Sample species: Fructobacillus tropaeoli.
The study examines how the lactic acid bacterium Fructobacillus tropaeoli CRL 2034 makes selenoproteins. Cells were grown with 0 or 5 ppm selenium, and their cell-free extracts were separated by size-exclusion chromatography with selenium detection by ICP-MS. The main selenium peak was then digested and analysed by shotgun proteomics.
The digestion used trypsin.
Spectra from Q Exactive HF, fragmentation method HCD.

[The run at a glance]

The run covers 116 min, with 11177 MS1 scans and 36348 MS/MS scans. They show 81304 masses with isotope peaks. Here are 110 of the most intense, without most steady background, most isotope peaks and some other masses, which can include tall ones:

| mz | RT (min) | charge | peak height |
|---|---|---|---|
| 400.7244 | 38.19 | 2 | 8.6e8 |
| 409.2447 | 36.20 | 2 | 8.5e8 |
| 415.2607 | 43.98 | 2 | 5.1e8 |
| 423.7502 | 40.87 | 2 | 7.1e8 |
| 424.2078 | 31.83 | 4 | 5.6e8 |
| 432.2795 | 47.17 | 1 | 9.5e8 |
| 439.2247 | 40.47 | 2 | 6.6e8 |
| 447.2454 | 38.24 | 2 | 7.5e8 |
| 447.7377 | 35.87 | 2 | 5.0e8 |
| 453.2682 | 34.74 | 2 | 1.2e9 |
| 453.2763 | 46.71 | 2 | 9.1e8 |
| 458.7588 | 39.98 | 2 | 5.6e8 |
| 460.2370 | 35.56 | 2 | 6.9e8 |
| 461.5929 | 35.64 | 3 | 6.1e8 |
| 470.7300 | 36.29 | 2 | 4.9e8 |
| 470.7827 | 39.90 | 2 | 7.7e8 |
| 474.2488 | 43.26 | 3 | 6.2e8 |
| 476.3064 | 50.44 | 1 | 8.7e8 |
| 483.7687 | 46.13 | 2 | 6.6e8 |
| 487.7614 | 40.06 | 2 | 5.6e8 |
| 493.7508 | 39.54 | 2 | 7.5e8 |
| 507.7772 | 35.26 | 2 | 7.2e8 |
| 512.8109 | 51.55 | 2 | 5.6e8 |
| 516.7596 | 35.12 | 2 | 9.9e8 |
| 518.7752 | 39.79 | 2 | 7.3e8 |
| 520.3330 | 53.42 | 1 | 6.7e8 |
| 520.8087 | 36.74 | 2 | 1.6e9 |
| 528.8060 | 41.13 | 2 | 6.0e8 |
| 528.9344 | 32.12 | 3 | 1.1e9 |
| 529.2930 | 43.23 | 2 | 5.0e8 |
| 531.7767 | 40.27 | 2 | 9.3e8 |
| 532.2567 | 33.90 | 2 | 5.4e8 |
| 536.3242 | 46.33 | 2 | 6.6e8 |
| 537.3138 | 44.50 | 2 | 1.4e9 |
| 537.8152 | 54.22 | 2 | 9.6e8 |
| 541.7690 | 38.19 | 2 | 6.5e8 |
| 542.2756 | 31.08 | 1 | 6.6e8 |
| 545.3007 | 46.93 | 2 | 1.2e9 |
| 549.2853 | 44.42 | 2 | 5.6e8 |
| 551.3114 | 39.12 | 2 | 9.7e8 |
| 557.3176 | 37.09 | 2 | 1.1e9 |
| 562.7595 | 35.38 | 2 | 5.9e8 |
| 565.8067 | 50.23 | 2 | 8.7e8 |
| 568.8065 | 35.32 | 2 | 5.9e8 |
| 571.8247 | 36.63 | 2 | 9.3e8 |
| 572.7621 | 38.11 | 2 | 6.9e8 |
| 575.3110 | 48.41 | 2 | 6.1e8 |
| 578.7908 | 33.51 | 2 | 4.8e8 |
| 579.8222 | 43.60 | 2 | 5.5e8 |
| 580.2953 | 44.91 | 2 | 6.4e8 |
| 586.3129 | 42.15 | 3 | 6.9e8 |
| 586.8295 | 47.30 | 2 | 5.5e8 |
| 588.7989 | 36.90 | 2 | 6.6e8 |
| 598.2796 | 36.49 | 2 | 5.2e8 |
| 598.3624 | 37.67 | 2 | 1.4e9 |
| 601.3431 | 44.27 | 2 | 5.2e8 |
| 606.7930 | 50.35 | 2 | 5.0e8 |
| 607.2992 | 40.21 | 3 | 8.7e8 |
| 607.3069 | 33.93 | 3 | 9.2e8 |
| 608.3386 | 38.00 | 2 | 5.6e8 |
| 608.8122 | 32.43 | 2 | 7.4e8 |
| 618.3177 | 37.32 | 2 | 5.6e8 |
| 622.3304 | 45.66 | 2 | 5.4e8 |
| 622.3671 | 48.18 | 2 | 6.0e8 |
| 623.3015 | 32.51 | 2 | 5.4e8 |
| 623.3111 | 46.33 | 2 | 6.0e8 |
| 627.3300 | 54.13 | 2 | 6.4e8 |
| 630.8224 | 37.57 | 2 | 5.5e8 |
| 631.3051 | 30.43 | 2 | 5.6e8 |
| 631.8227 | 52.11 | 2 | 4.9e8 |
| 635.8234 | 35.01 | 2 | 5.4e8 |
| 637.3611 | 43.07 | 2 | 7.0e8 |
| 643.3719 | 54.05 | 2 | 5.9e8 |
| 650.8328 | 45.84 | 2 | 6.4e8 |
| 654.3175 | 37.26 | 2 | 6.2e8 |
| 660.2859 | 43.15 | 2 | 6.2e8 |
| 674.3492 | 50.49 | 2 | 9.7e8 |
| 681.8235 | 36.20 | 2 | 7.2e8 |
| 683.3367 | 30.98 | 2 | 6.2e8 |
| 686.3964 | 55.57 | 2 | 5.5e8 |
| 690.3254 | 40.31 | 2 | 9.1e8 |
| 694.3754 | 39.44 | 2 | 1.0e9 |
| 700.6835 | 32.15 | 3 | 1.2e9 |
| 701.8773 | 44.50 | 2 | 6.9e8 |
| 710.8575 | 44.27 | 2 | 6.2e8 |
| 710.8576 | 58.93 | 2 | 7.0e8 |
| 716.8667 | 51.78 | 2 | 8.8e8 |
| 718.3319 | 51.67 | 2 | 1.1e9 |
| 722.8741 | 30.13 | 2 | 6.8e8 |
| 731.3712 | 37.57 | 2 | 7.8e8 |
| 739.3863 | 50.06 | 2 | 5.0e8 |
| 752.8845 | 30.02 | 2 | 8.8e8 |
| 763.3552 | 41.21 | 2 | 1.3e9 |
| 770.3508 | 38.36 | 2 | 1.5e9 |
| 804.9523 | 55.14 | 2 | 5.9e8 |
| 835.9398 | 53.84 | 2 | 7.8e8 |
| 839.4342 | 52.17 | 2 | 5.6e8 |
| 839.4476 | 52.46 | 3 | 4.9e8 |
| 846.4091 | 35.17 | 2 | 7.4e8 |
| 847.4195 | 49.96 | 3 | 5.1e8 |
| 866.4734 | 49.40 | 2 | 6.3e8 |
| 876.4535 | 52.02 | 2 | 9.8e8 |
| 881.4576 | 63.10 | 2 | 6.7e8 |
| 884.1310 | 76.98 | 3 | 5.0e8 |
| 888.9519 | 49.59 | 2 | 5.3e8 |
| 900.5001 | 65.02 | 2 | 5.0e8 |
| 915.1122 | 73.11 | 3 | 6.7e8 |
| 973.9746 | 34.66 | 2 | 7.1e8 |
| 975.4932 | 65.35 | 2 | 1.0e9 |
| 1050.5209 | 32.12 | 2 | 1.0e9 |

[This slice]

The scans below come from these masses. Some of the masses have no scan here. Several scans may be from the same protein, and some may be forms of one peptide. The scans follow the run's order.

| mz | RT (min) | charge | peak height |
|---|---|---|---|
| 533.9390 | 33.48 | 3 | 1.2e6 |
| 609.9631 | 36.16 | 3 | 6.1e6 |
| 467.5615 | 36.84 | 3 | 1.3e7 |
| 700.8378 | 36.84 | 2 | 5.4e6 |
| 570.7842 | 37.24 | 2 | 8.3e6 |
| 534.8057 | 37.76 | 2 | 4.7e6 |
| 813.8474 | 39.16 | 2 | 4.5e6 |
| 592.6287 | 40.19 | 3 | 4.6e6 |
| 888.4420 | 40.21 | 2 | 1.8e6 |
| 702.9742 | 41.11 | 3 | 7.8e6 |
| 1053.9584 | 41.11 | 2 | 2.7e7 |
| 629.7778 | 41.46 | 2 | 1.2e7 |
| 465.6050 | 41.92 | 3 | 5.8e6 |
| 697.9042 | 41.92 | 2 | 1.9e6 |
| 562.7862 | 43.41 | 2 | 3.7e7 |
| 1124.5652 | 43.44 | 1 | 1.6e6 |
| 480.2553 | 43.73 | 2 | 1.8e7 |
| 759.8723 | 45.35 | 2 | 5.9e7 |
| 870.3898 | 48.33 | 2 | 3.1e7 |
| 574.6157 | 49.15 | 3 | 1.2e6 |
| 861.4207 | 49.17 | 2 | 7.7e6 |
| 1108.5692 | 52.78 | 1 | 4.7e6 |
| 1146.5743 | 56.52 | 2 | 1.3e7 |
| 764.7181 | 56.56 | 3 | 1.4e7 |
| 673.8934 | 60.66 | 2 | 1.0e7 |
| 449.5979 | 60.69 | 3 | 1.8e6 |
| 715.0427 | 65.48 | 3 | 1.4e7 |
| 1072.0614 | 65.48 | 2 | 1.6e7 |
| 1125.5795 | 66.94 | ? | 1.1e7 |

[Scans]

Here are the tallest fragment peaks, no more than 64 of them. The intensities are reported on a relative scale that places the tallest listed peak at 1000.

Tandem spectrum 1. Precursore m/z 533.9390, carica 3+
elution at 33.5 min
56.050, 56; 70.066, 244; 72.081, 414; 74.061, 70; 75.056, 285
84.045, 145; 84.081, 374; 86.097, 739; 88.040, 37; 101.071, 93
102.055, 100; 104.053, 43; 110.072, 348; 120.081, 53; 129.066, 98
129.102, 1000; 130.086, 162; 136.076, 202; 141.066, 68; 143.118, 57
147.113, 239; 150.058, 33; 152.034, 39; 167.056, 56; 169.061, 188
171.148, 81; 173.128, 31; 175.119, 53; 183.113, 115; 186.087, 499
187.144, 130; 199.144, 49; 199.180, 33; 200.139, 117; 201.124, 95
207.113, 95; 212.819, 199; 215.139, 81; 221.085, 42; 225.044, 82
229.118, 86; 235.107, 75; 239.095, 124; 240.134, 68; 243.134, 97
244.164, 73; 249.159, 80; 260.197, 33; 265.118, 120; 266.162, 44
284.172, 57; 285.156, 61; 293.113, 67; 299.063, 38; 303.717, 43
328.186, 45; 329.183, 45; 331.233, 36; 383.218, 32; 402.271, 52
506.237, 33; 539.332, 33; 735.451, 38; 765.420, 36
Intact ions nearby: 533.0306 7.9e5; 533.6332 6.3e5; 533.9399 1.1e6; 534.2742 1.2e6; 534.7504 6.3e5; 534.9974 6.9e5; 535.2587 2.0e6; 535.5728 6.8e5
Interpretation: AKEYLDDPEHAALK
Assignment confidence: 0.99
From: Protein RecA (recA, A0A3F3H6V3)
Assigned peaks:
immonium P 70.066
y1^2+ 74.061
immonium E-H2O 84.045
immonium K-NH3 84.081
immonium L/I 86.097
immonium D 88.040
immonium E 102.055
immonium H 110.072
y1-H2O 129.102
y1-NH3 130.086
immonium Y 136.076
y1 147.113
b2-NH3 183.113
b2 200.139
y2 260.197
b3 329.183
y3 331.233
y7^2+ 383.218
y4 402.271
PEHAA internal 506.237
y5 539.332
y7 765.420

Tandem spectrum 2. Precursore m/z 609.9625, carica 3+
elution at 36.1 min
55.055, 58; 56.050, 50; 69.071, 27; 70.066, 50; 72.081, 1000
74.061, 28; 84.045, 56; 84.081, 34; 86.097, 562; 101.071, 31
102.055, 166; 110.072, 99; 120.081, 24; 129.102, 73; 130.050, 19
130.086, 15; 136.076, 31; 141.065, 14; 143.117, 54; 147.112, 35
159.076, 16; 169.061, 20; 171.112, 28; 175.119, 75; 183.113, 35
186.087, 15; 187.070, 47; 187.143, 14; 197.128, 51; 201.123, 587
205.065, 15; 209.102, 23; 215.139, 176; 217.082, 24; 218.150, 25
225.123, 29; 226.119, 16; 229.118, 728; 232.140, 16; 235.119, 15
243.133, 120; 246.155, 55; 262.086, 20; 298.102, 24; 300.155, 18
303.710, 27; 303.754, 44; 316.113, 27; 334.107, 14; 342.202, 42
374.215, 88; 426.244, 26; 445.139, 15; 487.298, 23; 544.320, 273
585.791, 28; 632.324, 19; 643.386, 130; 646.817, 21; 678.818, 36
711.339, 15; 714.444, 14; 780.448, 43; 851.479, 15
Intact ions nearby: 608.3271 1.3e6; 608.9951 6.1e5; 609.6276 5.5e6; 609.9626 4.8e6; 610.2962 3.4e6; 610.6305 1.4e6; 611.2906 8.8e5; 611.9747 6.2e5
Interpretation: VEIEGEM[Oxidation]GDAHVGLQAR as its M+1 isotope
Assignment confidence: 0.99
From: Protein RecA (recA, A0A3F3H6V3)
Assigned peaks:
immonium V 72.081
immonium E-H2O 84.045
immonium L/I 86.097
immonium Q 101.071
immonium E 102.055
immonium H 110.072
GL-CO internal 143.117
EG-CO internal 159.076
EG-H2O internal 169.061
GL internal 171.112
y1 175.119
EG internal 187.070
a2 201.123
M[Oxidation]G internal 205.065
AH internal 209.102
EI-CO internal 215.139
EI-H2O internal 225.123
b2 229.118
EI internal 243.133
y2 246.155
EGE-H2O internal 298.102
IEG internal 300.155
EGE internal 316.113
GEM[Oxidation] internal 334.107
b3 342.202
y3 374.215
y8^2+ 426.244
y4 487.298
y5 544.320
y11^2+ 585.791
y6 643.386
y13-CH4SO^2+ 646.817
y13^2+ 678.818
y7 780.448
y8 851.479

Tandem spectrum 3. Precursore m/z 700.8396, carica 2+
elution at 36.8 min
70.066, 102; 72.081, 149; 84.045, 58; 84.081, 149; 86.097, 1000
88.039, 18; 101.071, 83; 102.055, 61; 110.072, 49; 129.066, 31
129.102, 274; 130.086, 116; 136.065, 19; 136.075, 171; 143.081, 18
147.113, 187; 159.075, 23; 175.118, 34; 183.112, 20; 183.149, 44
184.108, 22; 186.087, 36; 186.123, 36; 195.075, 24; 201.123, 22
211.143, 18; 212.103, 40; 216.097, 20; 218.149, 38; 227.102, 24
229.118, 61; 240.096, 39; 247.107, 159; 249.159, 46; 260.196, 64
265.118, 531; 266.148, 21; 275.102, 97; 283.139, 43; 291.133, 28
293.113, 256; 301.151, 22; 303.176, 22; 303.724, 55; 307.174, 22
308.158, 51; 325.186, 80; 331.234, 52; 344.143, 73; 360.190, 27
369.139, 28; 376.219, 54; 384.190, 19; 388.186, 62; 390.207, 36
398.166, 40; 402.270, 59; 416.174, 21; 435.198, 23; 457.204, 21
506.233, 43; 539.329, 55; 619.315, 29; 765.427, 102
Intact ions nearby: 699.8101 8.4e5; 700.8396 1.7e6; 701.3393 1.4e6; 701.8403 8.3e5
Relative to scan 1, the neutral mass is about 199.13 Da lighter. Shared peaks include scan 1's y1, y2, y3, y4, y5 and y7.
Interpretation: EYLDDPEHAALK
Assignment confidence: 0.99
From: Protein RecA (recA, A0A3F3H6V3)
Assigned peaks:
immonium P 70.066
immonium E-H2O 84.045
immonium K-NH3 84.081
immonium L/I 86.097
immonium D 88.039
a1 102.055
immonium H 110.072
y1-H2O 129.102
y1-NH3 130.086
immonium Y 136.075
AA internal 143.081
y1 147.113
LD-CO internal 201.123
PE internal 227.102
LD internal 229.118
y2 260.196
a2 265.118
b2-H2O 275.102
b2 293.113
y3 331.234
LDD internal 344.143
b3-H2O 388.186
y4 402.270
PEHA internal 435.198
PEHAA internal 506.233
y5 539.329
PEHAAL internal 619.315
y7 765.427

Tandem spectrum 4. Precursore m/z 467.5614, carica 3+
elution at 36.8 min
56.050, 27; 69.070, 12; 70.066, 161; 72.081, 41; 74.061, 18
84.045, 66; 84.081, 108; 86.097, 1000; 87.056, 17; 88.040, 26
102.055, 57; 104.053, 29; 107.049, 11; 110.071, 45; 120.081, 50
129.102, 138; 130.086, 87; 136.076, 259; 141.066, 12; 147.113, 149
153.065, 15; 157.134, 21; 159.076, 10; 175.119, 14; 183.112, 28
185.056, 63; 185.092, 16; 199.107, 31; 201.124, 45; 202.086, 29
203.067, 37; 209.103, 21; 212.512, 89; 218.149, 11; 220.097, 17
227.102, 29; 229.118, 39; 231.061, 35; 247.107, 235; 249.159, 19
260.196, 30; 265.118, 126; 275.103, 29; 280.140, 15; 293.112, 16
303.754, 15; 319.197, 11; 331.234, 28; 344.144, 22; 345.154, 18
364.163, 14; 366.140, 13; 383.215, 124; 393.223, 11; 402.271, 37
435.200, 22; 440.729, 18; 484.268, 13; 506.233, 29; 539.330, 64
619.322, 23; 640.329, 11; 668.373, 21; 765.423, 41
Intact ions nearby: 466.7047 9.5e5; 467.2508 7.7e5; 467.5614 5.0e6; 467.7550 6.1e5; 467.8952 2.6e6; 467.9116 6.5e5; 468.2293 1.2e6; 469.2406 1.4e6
Same neutral mass as scan 3, at another charge and at about the same time. Recurring here: that scan's b2, y1, y2, y3, y4, y5 and y7.
Interpretation: EYLDDPEHAALK
Assignment confidence: 0.99
From: Protein RecA (recA, A0A3F3H6V3)
Assigned peaks:
immonium P 70.066
y1^2+ 74.061
immonium E-H2O 84.045
immonium K-NH3 84.081
immonium L/I 86.097
immonium D 88.040
a1 102.055
immonium H 110.071
y1-H2O 129.102
y1-NH3 130.086
immonium Y 136.076
y1 147.113
PE-CO internal 199.107
LD-CO internal 201.124
DD-CO internal 203.067
HA internal 209.103
PE internal 227.102
LD internal 229.118
DD internal 231.061
y2 260.196
a2 265.118
b2-H2O 275.103
HAA internal 280.140
b2 293.112
y3 331.234
LDD internal 344.144
PEH internal 364.163
y7^2+ 383.215
HAAL internal 393.223
y4 402.271
PEHA internal 435.200
y8^2+ 440.729
PEHAA internal 506.233
y5 539.330
PEHAAL internal 619.322
y6 668.373
y7 765.423

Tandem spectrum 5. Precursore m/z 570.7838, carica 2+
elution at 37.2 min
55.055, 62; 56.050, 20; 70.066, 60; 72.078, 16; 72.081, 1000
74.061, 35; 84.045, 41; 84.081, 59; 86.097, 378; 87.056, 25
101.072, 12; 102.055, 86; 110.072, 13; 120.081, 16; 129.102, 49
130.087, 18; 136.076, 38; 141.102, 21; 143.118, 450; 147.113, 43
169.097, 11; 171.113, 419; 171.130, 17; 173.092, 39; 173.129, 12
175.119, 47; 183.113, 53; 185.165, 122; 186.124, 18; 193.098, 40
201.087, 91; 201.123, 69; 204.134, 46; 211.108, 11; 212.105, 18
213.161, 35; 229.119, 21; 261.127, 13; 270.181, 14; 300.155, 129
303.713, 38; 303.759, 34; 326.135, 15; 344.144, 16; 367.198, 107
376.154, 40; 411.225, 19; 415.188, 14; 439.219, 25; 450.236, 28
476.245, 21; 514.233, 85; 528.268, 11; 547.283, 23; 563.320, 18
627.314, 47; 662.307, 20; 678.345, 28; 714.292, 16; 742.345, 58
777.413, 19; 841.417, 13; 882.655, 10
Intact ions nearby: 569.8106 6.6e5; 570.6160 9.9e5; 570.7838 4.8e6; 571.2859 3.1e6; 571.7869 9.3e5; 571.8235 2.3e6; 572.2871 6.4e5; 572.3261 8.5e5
Interpretation: VAEVDIM[Oxidation]YGK
Assignment confidence: 0.99
From: Protein RecA (recA, A0A3F3H6V3)
Assigned peaks:
immonium V 72.081
immonium E-H2O 84.045
immonium K-NH3 84.081
immonium L/I 86.097
immonium E 102.055
y1-H2O 129.102
y1-NH3 130.087
immonium Y 136.076
a2 143.118
y1 147.113
b2 171.113
AE-CO internal 173.092
y2-H2O 186.124
AE internal 201.087
EV-CO internal 201.123
y2 204.134
EV-H2O internal 211.108
EV internal 229.119
IM[Oxidation] internal 261.127
b3 300.155
EVD-H2O internal 326.135
EVD internal 344.144
y3 367.198
DIM[Oxidation] internal 376.154
y4-CH4SO 450.236
y4 514.233
y5-CH4SO 563.320
y5 627.314
y6-CH4SO 678.345
y6 742.345
y7-CH4SO 777.413
y7 841.417

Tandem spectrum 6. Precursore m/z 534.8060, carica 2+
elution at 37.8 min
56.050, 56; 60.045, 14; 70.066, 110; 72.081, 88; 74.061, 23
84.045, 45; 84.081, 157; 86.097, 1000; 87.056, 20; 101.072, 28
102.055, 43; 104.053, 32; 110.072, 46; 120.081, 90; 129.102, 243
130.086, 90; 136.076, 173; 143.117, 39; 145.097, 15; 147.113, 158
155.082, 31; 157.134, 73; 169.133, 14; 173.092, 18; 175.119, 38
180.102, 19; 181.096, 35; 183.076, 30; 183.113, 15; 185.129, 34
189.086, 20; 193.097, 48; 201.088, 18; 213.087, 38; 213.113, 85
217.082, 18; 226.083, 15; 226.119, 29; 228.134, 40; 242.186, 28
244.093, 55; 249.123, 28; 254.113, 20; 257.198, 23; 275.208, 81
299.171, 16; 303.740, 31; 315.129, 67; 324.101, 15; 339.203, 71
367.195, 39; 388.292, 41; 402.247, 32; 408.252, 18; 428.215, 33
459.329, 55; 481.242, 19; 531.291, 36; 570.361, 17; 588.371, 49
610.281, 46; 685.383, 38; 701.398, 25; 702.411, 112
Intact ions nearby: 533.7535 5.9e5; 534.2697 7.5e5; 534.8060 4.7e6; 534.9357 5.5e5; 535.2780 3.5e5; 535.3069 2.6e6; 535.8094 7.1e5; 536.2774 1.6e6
Interpretation: [Gln->pyro-Glu]-QAALNEALKK
Assignment confidence: 0.99
From: Protein RecA (recA, A0A3F3H6V3)
Assigned peaks:
a1 84.045
immonium K-NH3 84.081
immonium L/I 86.097
immonium N 87.056
immonium Q 101.072
immonium E 102.055
y1-H2O 129.102
y1-NH3 130.086
y1 147.113
a2 155.082
AL-CO internal 157.134
EA-CO internal 173.092
b2 183.076
AL internal 185.129
EA internal 201.088
NE-H2O internal 226.083
a3 226.119
LN internal 228.134
LK internal 242.186
NE internal 244.093
b3 254.113
y2-H2O 257.198
y2 275.208
ALN internal 299.171
NEA internal 315.129
a4 339.203
b4 367.195
y3 388.292
y7^2+ 408.252
ALNE internal 428.215
y4 459.329
b5 481.242
y5-H2O 570.361
y5 588.371
b6 610.281
y6-NH3 685.383
y6 702.411

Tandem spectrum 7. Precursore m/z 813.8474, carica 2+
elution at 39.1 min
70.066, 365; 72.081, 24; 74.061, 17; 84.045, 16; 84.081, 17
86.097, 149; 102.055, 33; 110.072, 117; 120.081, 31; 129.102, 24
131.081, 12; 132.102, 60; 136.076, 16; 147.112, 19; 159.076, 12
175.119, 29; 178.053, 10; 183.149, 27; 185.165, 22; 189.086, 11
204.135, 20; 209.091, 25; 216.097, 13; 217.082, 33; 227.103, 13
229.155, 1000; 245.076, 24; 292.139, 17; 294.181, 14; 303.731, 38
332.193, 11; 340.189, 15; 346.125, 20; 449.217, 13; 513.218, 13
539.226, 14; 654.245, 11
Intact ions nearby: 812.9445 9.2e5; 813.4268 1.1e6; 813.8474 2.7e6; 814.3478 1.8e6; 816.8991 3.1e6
Interpretation: SAENHDNDGLTDEPI
Assignment confidence: 0.60
From: Protein RecA (recA, A0A3F3H6V3), if the peptide is right
Assigned peaks:
immonium P 70.066
immonium T 74.061
immonium E-H2O 84.045
immonium L/I 86.097
immonium E 102.055
immonium H 110.072
a2 131.081
y1 132.102
b2 159.076
TD-CO internal 189.086
EP-H2O internal 209.091
TD internal 217.082
EP internal 227.103
y2 229.155
DE internal 245.076
y3-H2O 340.189
TDE internal 346.125
b5 539.226
b6 654.245

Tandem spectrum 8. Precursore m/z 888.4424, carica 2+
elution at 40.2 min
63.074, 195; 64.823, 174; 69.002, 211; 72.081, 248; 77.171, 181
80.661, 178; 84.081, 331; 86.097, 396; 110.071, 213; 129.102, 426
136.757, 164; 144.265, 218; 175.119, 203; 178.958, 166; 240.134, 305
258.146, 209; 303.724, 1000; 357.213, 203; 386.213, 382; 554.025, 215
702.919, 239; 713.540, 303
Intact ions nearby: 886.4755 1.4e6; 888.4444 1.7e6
Interpretation: EKVGVMFGNPETTPGGR
Assignment confidence: 0.90
From: Protein RecA (recA, A0A3F3H6V3)
Assigned peaks:
immonium V 72.081
immonium K-NH3 84.081
y1 175.119
b2-H2O 240.134
b2 258.146
b3 357.213
y4 386.213

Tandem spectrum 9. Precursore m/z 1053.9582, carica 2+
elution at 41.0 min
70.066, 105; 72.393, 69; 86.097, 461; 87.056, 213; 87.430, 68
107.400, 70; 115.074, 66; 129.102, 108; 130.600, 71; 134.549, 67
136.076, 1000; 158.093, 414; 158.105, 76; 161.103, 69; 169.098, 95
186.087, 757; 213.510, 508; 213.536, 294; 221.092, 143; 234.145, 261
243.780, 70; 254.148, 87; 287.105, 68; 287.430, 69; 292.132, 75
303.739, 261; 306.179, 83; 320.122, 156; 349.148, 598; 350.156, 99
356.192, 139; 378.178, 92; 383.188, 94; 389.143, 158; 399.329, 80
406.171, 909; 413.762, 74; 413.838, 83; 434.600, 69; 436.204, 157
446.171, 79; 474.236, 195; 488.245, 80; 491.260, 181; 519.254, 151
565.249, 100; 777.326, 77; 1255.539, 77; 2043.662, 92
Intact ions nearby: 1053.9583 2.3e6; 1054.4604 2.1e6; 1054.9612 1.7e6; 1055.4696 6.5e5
Interpretation: NAYGIGDEPAVDAGPDESDSK
Assignment confidence: 0.90
From: Protein RecA (recA, A0A3F3H6V3)
Assigned peaks:
immonium P 70.066
immonium L/I 86.097
a1 87.056
y1-H2O 129.102
immonium Y 136.076
a2 158.093
PA internal 169.098
b2 186.087
YG internal 221.092
y2 234.145
AYG internal 292.132
b3 349.148
a4 378.178
b4-NH3 389.143
b4 406.171
y4 436.204
a5 491.260
b5 519.254
y5 565.249
y7 777.326

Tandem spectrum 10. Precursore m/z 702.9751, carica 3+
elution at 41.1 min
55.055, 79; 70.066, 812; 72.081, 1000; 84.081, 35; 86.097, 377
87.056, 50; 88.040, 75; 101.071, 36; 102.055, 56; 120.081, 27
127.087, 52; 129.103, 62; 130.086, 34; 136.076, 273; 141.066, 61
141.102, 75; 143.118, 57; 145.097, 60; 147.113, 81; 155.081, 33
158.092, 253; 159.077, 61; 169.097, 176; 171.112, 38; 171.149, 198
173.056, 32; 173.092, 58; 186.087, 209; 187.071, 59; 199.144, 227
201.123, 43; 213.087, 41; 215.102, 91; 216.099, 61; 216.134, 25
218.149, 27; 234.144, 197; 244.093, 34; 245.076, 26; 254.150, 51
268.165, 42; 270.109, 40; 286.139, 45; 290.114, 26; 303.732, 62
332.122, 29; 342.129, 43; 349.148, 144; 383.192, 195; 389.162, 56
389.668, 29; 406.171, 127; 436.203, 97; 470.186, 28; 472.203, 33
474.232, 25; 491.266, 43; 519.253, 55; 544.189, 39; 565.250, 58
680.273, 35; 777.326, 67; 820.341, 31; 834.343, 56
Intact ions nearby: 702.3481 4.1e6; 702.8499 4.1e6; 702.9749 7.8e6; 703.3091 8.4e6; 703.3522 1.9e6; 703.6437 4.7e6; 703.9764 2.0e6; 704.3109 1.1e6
The same neutral mass as scan 9, at another charge and at about the same time. The peaks in common include that scan's b2, b3, b4, b5, y2, y4, y5 and y7.
Interpretation: NAYGIGDEPAVDAGPDESDSK
Assignment confidence: 0.99
From: Protein RecA (recA, A0A3F3H6V3)
Assigned peaks:
immonium P 70.066
immonium V 72.081
immonium K-NH3 84.081
immonium L/I 86.097
a1 87.056
immonium D 88.040
immonium E 102.055
GP-CO internal 127.087
y1-H2O 129.103
y1-NH3 130.086
immonium Y 136.076
PA-CO internal 141.102
GI-CO internal 143.118
y1 147.113
GP internal 155.081
a2 158.092
DA-CO internal 159.077
PA internal 169.097
GI internal 171.112
GD internal 173.056
b2 186.087
DA internal 187.071
PD internal 213.087
VD internal 215.102
y2-H2O 216.134
y2 234.144
DAG internal 244.093
DE internal 245.076
PAV internal 268.165
GPD internal 270.109
IGD internal 286.139
b3-NH3 332.122
DEP internal 342.129
b3 349.148
PAVD internal 383.192
y7^2+ 389.162
b4 406.171
y4 436.203
b5 519.253
PDESD internal 544.189
y5 565.250
y6 680.273
y7 777.326
b8 820.341
y8 834.343

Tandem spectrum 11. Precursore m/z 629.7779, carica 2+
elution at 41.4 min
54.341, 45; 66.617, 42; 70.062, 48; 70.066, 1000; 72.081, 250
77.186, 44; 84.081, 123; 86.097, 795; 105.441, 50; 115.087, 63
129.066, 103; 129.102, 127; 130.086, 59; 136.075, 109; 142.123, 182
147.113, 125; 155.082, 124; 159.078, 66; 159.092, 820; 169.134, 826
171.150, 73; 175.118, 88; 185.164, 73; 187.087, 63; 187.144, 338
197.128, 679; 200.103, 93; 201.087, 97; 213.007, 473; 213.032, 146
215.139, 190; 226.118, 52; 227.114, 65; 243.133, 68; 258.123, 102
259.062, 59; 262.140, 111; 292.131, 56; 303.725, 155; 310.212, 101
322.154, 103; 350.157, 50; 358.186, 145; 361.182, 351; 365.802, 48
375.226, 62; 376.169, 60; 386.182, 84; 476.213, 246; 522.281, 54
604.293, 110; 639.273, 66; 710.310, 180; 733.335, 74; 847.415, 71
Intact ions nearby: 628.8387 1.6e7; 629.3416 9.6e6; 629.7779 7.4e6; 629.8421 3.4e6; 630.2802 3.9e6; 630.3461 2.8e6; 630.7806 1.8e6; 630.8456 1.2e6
Interpretation: AGAWYAYN[Deamidated]GER
Assignment confidence: 0.99
From: Protein RecA (recA, A0A3F3H6V3)
Assigned peaks:
b2 129.066
immonium Y 136.075
immonium W 159.092
y1 175.118
b3 200.103
a4 358.186
y3 361.182
b4 386.182
y4 476.213
y5 639.273
y6 710.310

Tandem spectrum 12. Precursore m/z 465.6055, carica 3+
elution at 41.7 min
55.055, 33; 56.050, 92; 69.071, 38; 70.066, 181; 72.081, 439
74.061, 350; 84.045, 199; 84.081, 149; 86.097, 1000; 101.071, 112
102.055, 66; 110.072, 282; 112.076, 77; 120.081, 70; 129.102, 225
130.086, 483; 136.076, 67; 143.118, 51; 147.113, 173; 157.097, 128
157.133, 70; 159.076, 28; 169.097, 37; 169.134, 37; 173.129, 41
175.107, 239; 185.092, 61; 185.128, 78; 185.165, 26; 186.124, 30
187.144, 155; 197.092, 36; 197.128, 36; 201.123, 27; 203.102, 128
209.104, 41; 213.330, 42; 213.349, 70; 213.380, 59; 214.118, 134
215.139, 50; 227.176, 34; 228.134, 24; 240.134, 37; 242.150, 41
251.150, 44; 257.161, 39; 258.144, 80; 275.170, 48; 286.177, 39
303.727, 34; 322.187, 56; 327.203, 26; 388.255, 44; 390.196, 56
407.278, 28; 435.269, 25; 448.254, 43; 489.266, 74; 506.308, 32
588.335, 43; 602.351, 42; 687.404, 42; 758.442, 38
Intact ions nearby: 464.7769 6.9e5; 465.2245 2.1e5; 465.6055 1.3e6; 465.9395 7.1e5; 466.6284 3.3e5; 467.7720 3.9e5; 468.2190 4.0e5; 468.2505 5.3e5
Interpretation: TTIALHAVAEIQK
Assignment confidence: 0.99
From: Protein RecA (recA, A0A3F3H6V3)
Assigned peaks:
immonium V 72.081
y1^2+ 74.061
immonium E-H2O 84.045
immonium K-NH3 84.081
immonium L/I 86.097
immonium Q 101.071
immonium E 102.055
immonium H 110.072
y1-H2O 129.102
y1-NH3 130.086
y1 147.113
IA-CO internal 157.133
a2 175.107
b2-H2O 185.092
IA internal 185.128
TI-CO internal 187.144
TI-H2O internal 197.128
b2 203.102
HA internal 209.104
TI internal 215.139
IQ internal 242.150
LH internal 251.150
y2-H2O 257.161
y2-NH3 258.144
y2 275.170
TIA internal 286.177
ALH internal 322.187
y3 388.255
IALH internal 435.269
y8^2+ 448.254
y5 588.335
y6 687.404
y7 758.442
Likely interfering peptide: VNLLVGADK/2 at m/z 464.78, with b2 214.118, b3 327.203, y4 390.196, y5 489.266, y6 602.351

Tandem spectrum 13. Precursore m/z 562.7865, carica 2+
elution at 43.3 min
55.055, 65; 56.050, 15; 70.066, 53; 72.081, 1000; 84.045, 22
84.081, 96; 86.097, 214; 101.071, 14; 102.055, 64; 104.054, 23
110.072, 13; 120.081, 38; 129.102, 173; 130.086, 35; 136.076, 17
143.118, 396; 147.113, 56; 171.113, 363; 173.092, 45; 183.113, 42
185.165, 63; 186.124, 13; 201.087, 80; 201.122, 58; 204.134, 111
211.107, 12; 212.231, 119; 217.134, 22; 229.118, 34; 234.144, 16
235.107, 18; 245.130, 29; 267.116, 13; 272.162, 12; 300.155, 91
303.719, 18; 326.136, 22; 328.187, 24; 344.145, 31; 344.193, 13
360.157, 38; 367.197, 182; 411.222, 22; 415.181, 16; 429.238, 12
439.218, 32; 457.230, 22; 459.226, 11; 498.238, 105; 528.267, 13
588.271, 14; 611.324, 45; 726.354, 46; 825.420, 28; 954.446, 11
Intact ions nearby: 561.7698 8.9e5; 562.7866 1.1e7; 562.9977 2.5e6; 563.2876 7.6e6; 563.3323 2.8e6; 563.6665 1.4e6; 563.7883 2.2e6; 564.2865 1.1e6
Compared with scan 5, the neutral mass is about 15.99 Da lighter. Shared peaks include scan 5's b2, b3, y1, y2 and y3. Moved by the same mass: scan 5's y4 to 498.238, y5 to 611.324, y6 to 726.354, y7 to 825.420.
Interpretation: VAEVDIMYGK
Assignment confidence: 0.99
From: Protein RecA (recA, A0A3F3H6V3)
Assigned peaks:
immonium V 72.081
immonium E-H2O 84.045
immonium K-NH3 84.081
immonium L/I 86.097
immonium E 102.055
immonium M 104.054
y1-H2O 129.102
y1-NH3 130.086
immonium Y 136.076
a2 143.118
y1 147.113
b2 171.113
AE-CO internal 173.092
y2-H2O 186.124
AE internal 201.087
EV-CO internal 201.122
y2 204.134
EV-H2O internal 211.107
EV internal 229.118
IM internal 245.130
a3 272.162
b3 300.155
EVD-H2O internal 326.136
VDI internal 328.187
EVD internal 344.145
DIM internal 360.157
y3 367.197
AEVD internal 415.181
EVDI internal 457.230
VDIM internal 459.226
y4 498.238
y5 611.324
y6 726.354
y7 825.420

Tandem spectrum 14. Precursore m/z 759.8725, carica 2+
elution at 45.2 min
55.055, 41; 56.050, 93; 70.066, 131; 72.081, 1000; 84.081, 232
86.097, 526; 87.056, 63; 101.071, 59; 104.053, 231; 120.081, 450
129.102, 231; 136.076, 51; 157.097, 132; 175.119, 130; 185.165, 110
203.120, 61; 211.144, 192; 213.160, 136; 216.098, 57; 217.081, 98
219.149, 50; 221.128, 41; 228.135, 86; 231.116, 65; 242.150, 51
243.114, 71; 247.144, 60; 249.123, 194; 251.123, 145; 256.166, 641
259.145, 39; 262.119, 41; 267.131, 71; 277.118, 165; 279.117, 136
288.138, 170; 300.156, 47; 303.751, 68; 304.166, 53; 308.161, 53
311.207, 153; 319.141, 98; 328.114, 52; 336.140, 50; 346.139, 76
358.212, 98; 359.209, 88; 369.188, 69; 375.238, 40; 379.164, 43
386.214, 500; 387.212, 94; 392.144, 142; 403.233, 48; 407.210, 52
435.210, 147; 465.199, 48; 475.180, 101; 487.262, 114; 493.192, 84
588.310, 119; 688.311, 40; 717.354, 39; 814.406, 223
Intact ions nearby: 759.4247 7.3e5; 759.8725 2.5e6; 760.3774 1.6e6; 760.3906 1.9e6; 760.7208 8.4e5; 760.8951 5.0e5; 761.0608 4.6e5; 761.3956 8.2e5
Interpretation: VGVMFGNPETTPGGR
Assignment confidence: 0.99
From: Protein RecA (recA, A0A3F3H6V3)
Assigned peaks:
immonium P 70.066
immonium V 72.081
immonium N 87.056
immonium M 104.053
immonium F 120.081
a2 129.102
b2 157.097
y1 175.119
VM-CO internal 203.120
VM internal 231.116
MF-CO internal 251.123
b3 256.166
MF internal 279.117
GVM internal 288.138
TTP internal 300.156
FGN internal 319.141
MFG internal 336.140
y4-NH3 369.188
y4 386.214
y5 487.262
y6 588.310
b7-NH3 688.311
y7 717.354
y8 814.406

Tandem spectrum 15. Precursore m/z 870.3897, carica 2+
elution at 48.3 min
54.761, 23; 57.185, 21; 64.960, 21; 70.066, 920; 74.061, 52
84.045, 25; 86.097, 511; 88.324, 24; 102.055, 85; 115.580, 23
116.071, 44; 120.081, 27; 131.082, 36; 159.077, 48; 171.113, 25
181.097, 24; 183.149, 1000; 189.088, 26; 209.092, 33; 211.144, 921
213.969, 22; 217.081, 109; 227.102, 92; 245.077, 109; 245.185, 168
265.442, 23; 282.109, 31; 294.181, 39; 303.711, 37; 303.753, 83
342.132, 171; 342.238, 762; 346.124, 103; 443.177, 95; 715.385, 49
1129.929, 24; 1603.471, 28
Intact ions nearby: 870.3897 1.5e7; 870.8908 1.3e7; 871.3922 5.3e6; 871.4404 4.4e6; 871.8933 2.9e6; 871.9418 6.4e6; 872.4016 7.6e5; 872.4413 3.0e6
Interpretation: SAENHDNDGLTDEPII
Assignment confidence: 0.25
From: Protein RecA (recA, A0A3F3H6V3), if the peptide is right
Assigned peaks:
immonium P 70.066
immonium T 74.061
immonium E-H2O 84.045
immonium L/I 86.097
immonium E 102.055
a2 131.082
b2 159.077
GL internal 171.113
PI-CO internal 183.149
TD-CO internal 189.088
EP-H2O internal 209.092
PI internal 211.144
TD internal 217.081
EP internal 227.102
DE internal 245.077
y2 245.185
DEP internal 342.132
y3 342.238
TDE internal 346.124
TDEP internal 443.177

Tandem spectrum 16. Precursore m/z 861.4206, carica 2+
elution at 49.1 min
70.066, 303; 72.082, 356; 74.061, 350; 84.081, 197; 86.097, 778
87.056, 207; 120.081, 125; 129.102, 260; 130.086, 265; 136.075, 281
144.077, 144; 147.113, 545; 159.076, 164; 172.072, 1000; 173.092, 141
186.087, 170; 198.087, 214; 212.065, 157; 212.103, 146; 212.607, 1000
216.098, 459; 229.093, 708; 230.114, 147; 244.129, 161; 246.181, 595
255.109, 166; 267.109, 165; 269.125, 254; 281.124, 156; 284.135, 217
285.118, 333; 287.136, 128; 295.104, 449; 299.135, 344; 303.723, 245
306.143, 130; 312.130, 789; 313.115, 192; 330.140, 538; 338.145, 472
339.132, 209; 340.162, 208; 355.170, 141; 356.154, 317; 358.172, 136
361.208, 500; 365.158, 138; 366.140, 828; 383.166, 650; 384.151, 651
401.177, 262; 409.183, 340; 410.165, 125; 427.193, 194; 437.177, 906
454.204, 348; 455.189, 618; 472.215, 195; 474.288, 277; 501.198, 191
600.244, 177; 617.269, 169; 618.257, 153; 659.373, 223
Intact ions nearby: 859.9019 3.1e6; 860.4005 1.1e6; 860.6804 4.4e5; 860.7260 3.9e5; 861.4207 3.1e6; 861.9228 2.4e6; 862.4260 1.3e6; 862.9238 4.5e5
Interpretation: NGGTAAYIDAENALDVK
Assignment confidence: 0.99
From: Protein RecA (recA, A0A3F3H6V3)
Assigned peaks:
immonium V 72.082
immonium T 74.061
immonium K-NH3 84.081
immonium L/I 86.097
a1 87.056
y1-H2O 129.102
y1-NH3 130.086
immonium Y 136.075
a2 144.077
y1 147.113
GT internal 159.076
b2 172.072
TA internal 173.092
NA internal 186.087
GGT-H2O internal 198.087
b3-NH3 212.065
GTA-H2O internal 212.103
GGT internal 216.098
b3 229.093
GTA internal 230.114
TAA internal 244.129
y2 246.181
GGTA internal 287.136
AAY internal 306.143
b4-H2O 312.130
b4-NH3 313.115
b4 330.140
y3 361.208
b5-H2O 383.166
b5-NH3 384.151
b5 401.177
b6-H2O 454.204
b6-NH3 455.189
b6 472.215
y4 474.288
b7-H2O 617.269
b7-NH3 618.257
y6 659.373

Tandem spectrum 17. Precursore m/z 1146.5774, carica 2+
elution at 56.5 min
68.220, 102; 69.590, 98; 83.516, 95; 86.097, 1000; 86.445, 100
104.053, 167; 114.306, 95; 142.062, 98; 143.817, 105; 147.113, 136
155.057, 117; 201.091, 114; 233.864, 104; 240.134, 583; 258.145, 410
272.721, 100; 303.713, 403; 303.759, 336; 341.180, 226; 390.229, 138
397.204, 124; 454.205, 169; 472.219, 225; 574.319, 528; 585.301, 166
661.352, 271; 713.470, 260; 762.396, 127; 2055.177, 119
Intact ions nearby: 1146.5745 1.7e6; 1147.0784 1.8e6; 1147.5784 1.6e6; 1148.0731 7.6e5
Interpretation: GSIMTLGDNALTQVETSPSGSVK
Assignment confidence: 0.90
From: Protein RecA (recA, A0A3F3H6V3)
Assigned peaks:
immonium L/I 86.097
immonium M 104.053
y1 147.113
b3-H2O 240.134
b3 258.145
b5-H2O 472.219
y6 574.319
b6-H2O 585.301
y7 661.352
y8 762.396

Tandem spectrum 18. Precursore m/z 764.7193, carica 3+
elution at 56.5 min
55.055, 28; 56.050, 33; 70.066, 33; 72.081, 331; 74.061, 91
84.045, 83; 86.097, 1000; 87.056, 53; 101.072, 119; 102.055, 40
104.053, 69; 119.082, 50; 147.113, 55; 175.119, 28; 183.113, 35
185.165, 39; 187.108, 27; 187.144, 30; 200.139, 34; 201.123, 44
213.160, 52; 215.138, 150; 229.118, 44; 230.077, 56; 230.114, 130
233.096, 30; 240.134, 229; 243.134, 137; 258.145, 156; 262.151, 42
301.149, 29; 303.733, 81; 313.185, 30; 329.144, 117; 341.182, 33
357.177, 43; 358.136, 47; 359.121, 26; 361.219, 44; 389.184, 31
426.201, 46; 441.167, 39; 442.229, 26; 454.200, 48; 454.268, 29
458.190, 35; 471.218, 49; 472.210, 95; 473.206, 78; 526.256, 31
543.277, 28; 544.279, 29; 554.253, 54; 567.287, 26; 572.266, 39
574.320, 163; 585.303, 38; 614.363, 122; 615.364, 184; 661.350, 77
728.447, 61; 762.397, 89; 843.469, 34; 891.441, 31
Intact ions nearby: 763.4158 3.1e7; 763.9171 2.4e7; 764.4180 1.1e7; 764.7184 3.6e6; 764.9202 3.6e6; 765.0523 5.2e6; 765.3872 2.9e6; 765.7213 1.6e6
The same neutral mass as scan 17, in a different charge state and at about the same time. Recurring here: that scan's b3, y1, y6, y7 and y8.
Interpretation: GSIMTLGDNALTQVETSPSGSVK
Assignment confidence: 0.90
From: Protein RecA (recA, A0A3F3H6V3)
Assigned peaks:
immonium P 70.066
immonium V 72.081
y1^2+ 74.061
immonium E-H2O 84.045
immonium L/I 86.097
immonium N 87.056
immonium Q 101.072
immonium E 102.055
immonium M 104.053
y1 147.113
SI-H2O internal 183.113
y4-NH3^2+ 187.108
TL-CO internal 187.144
SI internal 201.123
TL internal 215.138
VE internal 229.118
DN internal 230.077
TQ internal 230.114
MT internal 233.096
b3-H2O 240.134
b3 258.145
SPSG internal 329.144
QVE internal 357.177
GDNA internal 358.136
b4 389.184
y6 574.320
b6-H2O 585.303
y7 661.350
y8 762.397
y9 891.441

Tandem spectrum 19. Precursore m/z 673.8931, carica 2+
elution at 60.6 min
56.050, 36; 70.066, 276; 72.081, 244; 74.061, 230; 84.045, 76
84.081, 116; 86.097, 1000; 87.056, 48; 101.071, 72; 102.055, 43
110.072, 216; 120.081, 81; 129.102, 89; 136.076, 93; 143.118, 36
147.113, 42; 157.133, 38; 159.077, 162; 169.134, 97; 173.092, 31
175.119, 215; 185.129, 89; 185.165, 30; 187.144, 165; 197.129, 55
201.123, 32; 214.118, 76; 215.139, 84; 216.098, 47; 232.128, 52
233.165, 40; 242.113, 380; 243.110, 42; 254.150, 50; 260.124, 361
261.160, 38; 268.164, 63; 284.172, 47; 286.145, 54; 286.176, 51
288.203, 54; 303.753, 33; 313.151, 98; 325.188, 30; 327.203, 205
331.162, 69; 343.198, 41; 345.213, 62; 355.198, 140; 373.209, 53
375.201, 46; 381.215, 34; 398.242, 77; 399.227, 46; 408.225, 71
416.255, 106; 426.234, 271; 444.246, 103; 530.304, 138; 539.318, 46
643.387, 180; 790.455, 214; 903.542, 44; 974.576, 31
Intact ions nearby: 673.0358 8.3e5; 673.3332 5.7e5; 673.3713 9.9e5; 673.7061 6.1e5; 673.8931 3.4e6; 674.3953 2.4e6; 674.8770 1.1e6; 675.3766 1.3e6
Interpretation: TGTIAIFINQIR
Assignment confidence: 0.99
From: Protein RecA (recA, A0A3F3H6V3)
Assigned peaks:
a1 74.061
immonium Q-NH3 84.045
immonium L/I 86.097
immonium N 87.056
immonium Q 101.071
immonium F 120.081
IA-CO internal 157.133
b2 159.077
y1 175.119
IA internal 185.129
TI-CO internal 187.144
TI-H2O internal 197.129
TI internal 215.139
a3 232.128
IF-CO internal 233.165
b3-H2O 242.113
NQ internal 243.110
b3 260.124
IF internal 261.160
TIA-H2O internal 268.164
TIA internal 286.176
y2 288.203
GTIA internal 343.198
a4 345.213
b4-H2O 355.198
b4 373.209
FIN internal 375.201
b5-H2O 426.234
b5 444.246
y4 530.304
b6-H2O 539.318
y5 643.387
y6 790.455
y7 903.542
y8 974.576

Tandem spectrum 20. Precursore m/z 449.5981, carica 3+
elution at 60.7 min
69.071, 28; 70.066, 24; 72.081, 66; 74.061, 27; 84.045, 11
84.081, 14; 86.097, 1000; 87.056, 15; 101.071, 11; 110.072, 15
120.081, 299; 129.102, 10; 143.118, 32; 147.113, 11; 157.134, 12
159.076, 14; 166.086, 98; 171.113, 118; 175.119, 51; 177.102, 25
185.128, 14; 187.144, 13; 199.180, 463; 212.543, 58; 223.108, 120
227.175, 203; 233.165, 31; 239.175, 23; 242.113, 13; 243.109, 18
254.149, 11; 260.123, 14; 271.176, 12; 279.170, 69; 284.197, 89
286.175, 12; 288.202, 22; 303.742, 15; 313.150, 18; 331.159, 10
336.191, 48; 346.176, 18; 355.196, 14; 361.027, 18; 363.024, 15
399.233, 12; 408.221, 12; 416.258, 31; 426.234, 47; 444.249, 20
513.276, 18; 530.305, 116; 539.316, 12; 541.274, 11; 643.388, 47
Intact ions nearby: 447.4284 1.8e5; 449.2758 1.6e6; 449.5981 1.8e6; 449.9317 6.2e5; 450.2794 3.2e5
Same neutral mass as scan 19, in a different charge state and at about the same time. Recurring here: that scan's b2, b3, b5, y1, y2, y4 and y5.
Interpretation: TGTIAIFINQIR
Assignment confidence: 0.99
From: Protein RecA (recA, A0A3F3H6V3)
Assigned peaks:
a1 74.061
immonium Q-NH3 84.045
immonium L/I 86.097
immonium N 87.056
immonium Q 101.071
immonium F 120.081
IA-CO internal 157.134
b2 159.076
y1 175.119
IA internal 185.128
b3-H2O 242.113
NQ internal 243.109
b3 260.123
y2-NH3 271.176
TIA internal 286.175
y2 288.202
b4-H2O 355.196
y3-NH3 399.233
y3 416.258
b5-H2O 426.234
b5 444.249
y4-NH3 513.276
y4 530.305
b6-H2O 539.316
y5 643.388

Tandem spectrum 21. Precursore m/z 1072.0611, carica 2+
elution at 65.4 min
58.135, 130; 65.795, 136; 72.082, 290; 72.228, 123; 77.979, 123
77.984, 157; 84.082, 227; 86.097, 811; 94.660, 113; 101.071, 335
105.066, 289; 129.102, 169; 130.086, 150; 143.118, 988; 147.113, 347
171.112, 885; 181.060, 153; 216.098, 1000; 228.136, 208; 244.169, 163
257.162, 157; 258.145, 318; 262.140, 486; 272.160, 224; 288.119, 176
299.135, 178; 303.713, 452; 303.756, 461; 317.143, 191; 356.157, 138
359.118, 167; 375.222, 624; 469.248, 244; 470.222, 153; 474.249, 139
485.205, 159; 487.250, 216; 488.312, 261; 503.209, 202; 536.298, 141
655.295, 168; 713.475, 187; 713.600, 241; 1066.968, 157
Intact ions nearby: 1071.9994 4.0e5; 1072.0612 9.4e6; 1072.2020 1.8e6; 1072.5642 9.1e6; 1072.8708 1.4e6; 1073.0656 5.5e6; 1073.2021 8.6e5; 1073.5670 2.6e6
Interpretation: GISQTGEILDLAVDQDIIDK
Assignment confidence: 0.90
From: Protein RecA (recA, A0A3F3H6V3)
Assigned peaks:
immonium V 72.082
immonium K-NH3 84.082
immonium L/I 86.097
immonium Q 101.071
y1-H2O 129.102
y1-NH3 130.086
a2 143.118
y1 147.113
b2 171.112
SQ internal 216.098
b3 258.145
y2 262.140
TGE internal 288.119
SQT-H2O internal 299.135
SQT internal 317.143
DQD internal 359.118
y3 375.222
b5-NH3 470.222
b5 487.250
y4 488.312

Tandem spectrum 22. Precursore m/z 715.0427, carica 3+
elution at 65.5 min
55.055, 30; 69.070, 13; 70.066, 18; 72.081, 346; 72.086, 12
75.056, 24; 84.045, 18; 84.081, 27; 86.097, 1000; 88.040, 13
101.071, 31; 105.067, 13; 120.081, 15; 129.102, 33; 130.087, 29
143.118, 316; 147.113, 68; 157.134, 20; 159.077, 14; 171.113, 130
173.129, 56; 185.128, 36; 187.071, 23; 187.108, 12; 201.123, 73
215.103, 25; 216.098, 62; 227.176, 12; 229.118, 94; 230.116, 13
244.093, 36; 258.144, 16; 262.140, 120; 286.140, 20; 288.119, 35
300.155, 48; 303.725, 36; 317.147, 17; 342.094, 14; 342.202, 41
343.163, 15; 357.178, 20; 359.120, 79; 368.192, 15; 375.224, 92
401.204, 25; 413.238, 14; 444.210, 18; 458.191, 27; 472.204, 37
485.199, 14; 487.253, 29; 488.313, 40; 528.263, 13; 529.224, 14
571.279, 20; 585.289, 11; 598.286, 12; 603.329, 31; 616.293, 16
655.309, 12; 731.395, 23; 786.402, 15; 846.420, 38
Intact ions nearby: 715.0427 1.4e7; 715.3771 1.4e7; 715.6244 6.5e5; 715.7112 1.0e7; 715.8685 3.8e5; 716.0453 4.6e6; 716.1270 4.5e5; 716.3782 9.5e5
The same neutral mass as scan 21, in a different charge state and at about the same time. Recurring here: scan 21's b2, b3, b5, y1, y2, y3 and y4.
Interpretation: GISQTGEILDLAVDQDIIDK
Assignment confidence: 0.98
From: Protein RecA (recA, A0A3F3H6V3)
Assigned peaks:
immonium V 72.081
immonium E-H2O 84.045
immonium K-NH3 84.081
immonium L/I 86.097
immonium D 88.040
immonium Q 101.071
y1-H2O 129.102
y1-NH3 130.087
a2 143.118
y1 147.113
LA-CO internal 157.134
TG internal 159.077
b2 171.113
IS-CO internal 173.129
LA internal 185.128
GE internal 187.071
VD-CO internal 187.108
IS internal 201.123
VD internal 215.103
SQ internal 216.098
IL internal 227.176
LD internal 229.118
QT internal 230.116
DQ internal 244.093
b3 258.144
y2 262.140
AVD internal 286.140
TGE internal 288.119
GEI internal 300.155
SQT internal 317.147
ILD internal 342.202
VDQ internal 343.163
QDI internal 357.178
DQD internal 359.120
b4-H2O 368.192
y3 375.224
TGEI internal 401.204
GEIL internal 413.238
VDQD internal 458.191
DQDI internal 472.204
b5 487.253
y4 488.313
y5 603.329
b7-H2O 655.309
y6 731.395
b8 786.402
y7 846.420

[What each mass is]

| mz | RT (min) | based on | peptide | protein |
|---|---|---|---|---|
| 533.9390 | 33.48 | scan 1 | AKEYLDDPEHAALK | recA |
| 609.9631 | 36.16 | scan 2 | VEIEGEM[Oxidation]GDAHVGLQAR as its M+1 isotope | recA |
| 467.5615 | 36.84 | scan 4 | EYLDDPEHAALK | recA |
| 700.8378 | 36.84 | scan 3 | EYLDDPEHAALK | recA |
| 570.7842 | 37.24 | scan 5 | VAEVDIM[Oxidation]YGK | recA |
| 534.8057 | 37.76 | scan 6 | [Gln->pyro-Glu]-QAALNEALKK | recA |
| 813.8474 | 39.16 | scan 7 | SAENHDNDGLTDEPI (uncertain) | recA, if the peptide is right |
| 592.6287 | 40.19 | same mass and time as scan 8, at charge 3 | EKVGVMFGNPETTPGGR | recA |
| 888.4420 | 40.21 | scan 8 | EKVGVMFGNPETTPGGR | recA |
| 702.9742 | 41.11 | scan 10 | NAYGIGDEPAVDAGPDESDSK | recA |
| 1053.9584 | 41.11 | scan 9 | NAYGIGDEPAVDAGPDESDSK | recA |
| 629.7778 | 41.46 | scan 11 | AGAWYAYN[Deamidated]GER | recA |
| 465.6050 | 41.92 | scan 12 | TTIALHAVAEIQK | recA |
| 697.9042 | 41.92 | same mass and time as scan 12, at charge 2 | TTIALHAVAEIQK | recA |
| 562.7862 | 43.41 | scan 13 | VAEVDIMYGK | recA |
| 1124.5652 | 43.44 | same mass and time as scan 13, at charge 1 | VAEVDIMYGK | recA |
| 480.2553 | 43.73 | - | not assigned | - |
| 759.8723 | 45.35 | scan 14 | VGVMFGNPETTPGGR | recA |
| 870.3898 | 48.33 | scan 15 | SAENHDNDGLTDEPII (only a guess) | recA, if the peptide is right |
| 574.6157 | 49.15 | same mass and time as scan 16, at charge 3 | NGGTAAYIDAENALDVK | recA |
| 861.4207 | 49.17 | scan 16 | NGGTAAYIDAENALDVK | recA |
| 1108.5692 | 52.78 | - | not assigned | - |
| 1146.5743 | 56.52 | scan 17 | GSIMTLGDNALTQVETSPSGSVK | recA |
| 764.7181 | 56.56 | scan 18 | GSIMTLGDNALTQVETSPSGSVK | recA |
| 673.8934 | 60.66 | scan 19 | TGTIAIFINQIR | recA |
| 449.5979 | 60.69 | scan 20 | TGTIAIFINQIR | recA |
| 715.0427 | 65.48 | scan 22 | GISQTGEILDLAVDQDIIDK | recA |
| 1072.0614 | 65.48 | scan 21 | GISQTGEILDLAVDQDIIDK | recA |
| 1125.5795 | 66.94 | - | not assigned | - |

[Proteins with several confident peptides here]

- Scans 1, 2, 3, 4, 5, 6, 8, 9, 10, 11, 12, 13, 14, 16, 17, 18, 19, 20, 21 and 22: 14 peptides of Protein RecA (recA, A0A3F3H6V3). These scans cover residues 16-25, 33-55, 82-111, 162-178, 194-222, 266-306, 314-327 and 336-356 of its 372 residues. Scans 7 and 15 may belong here too.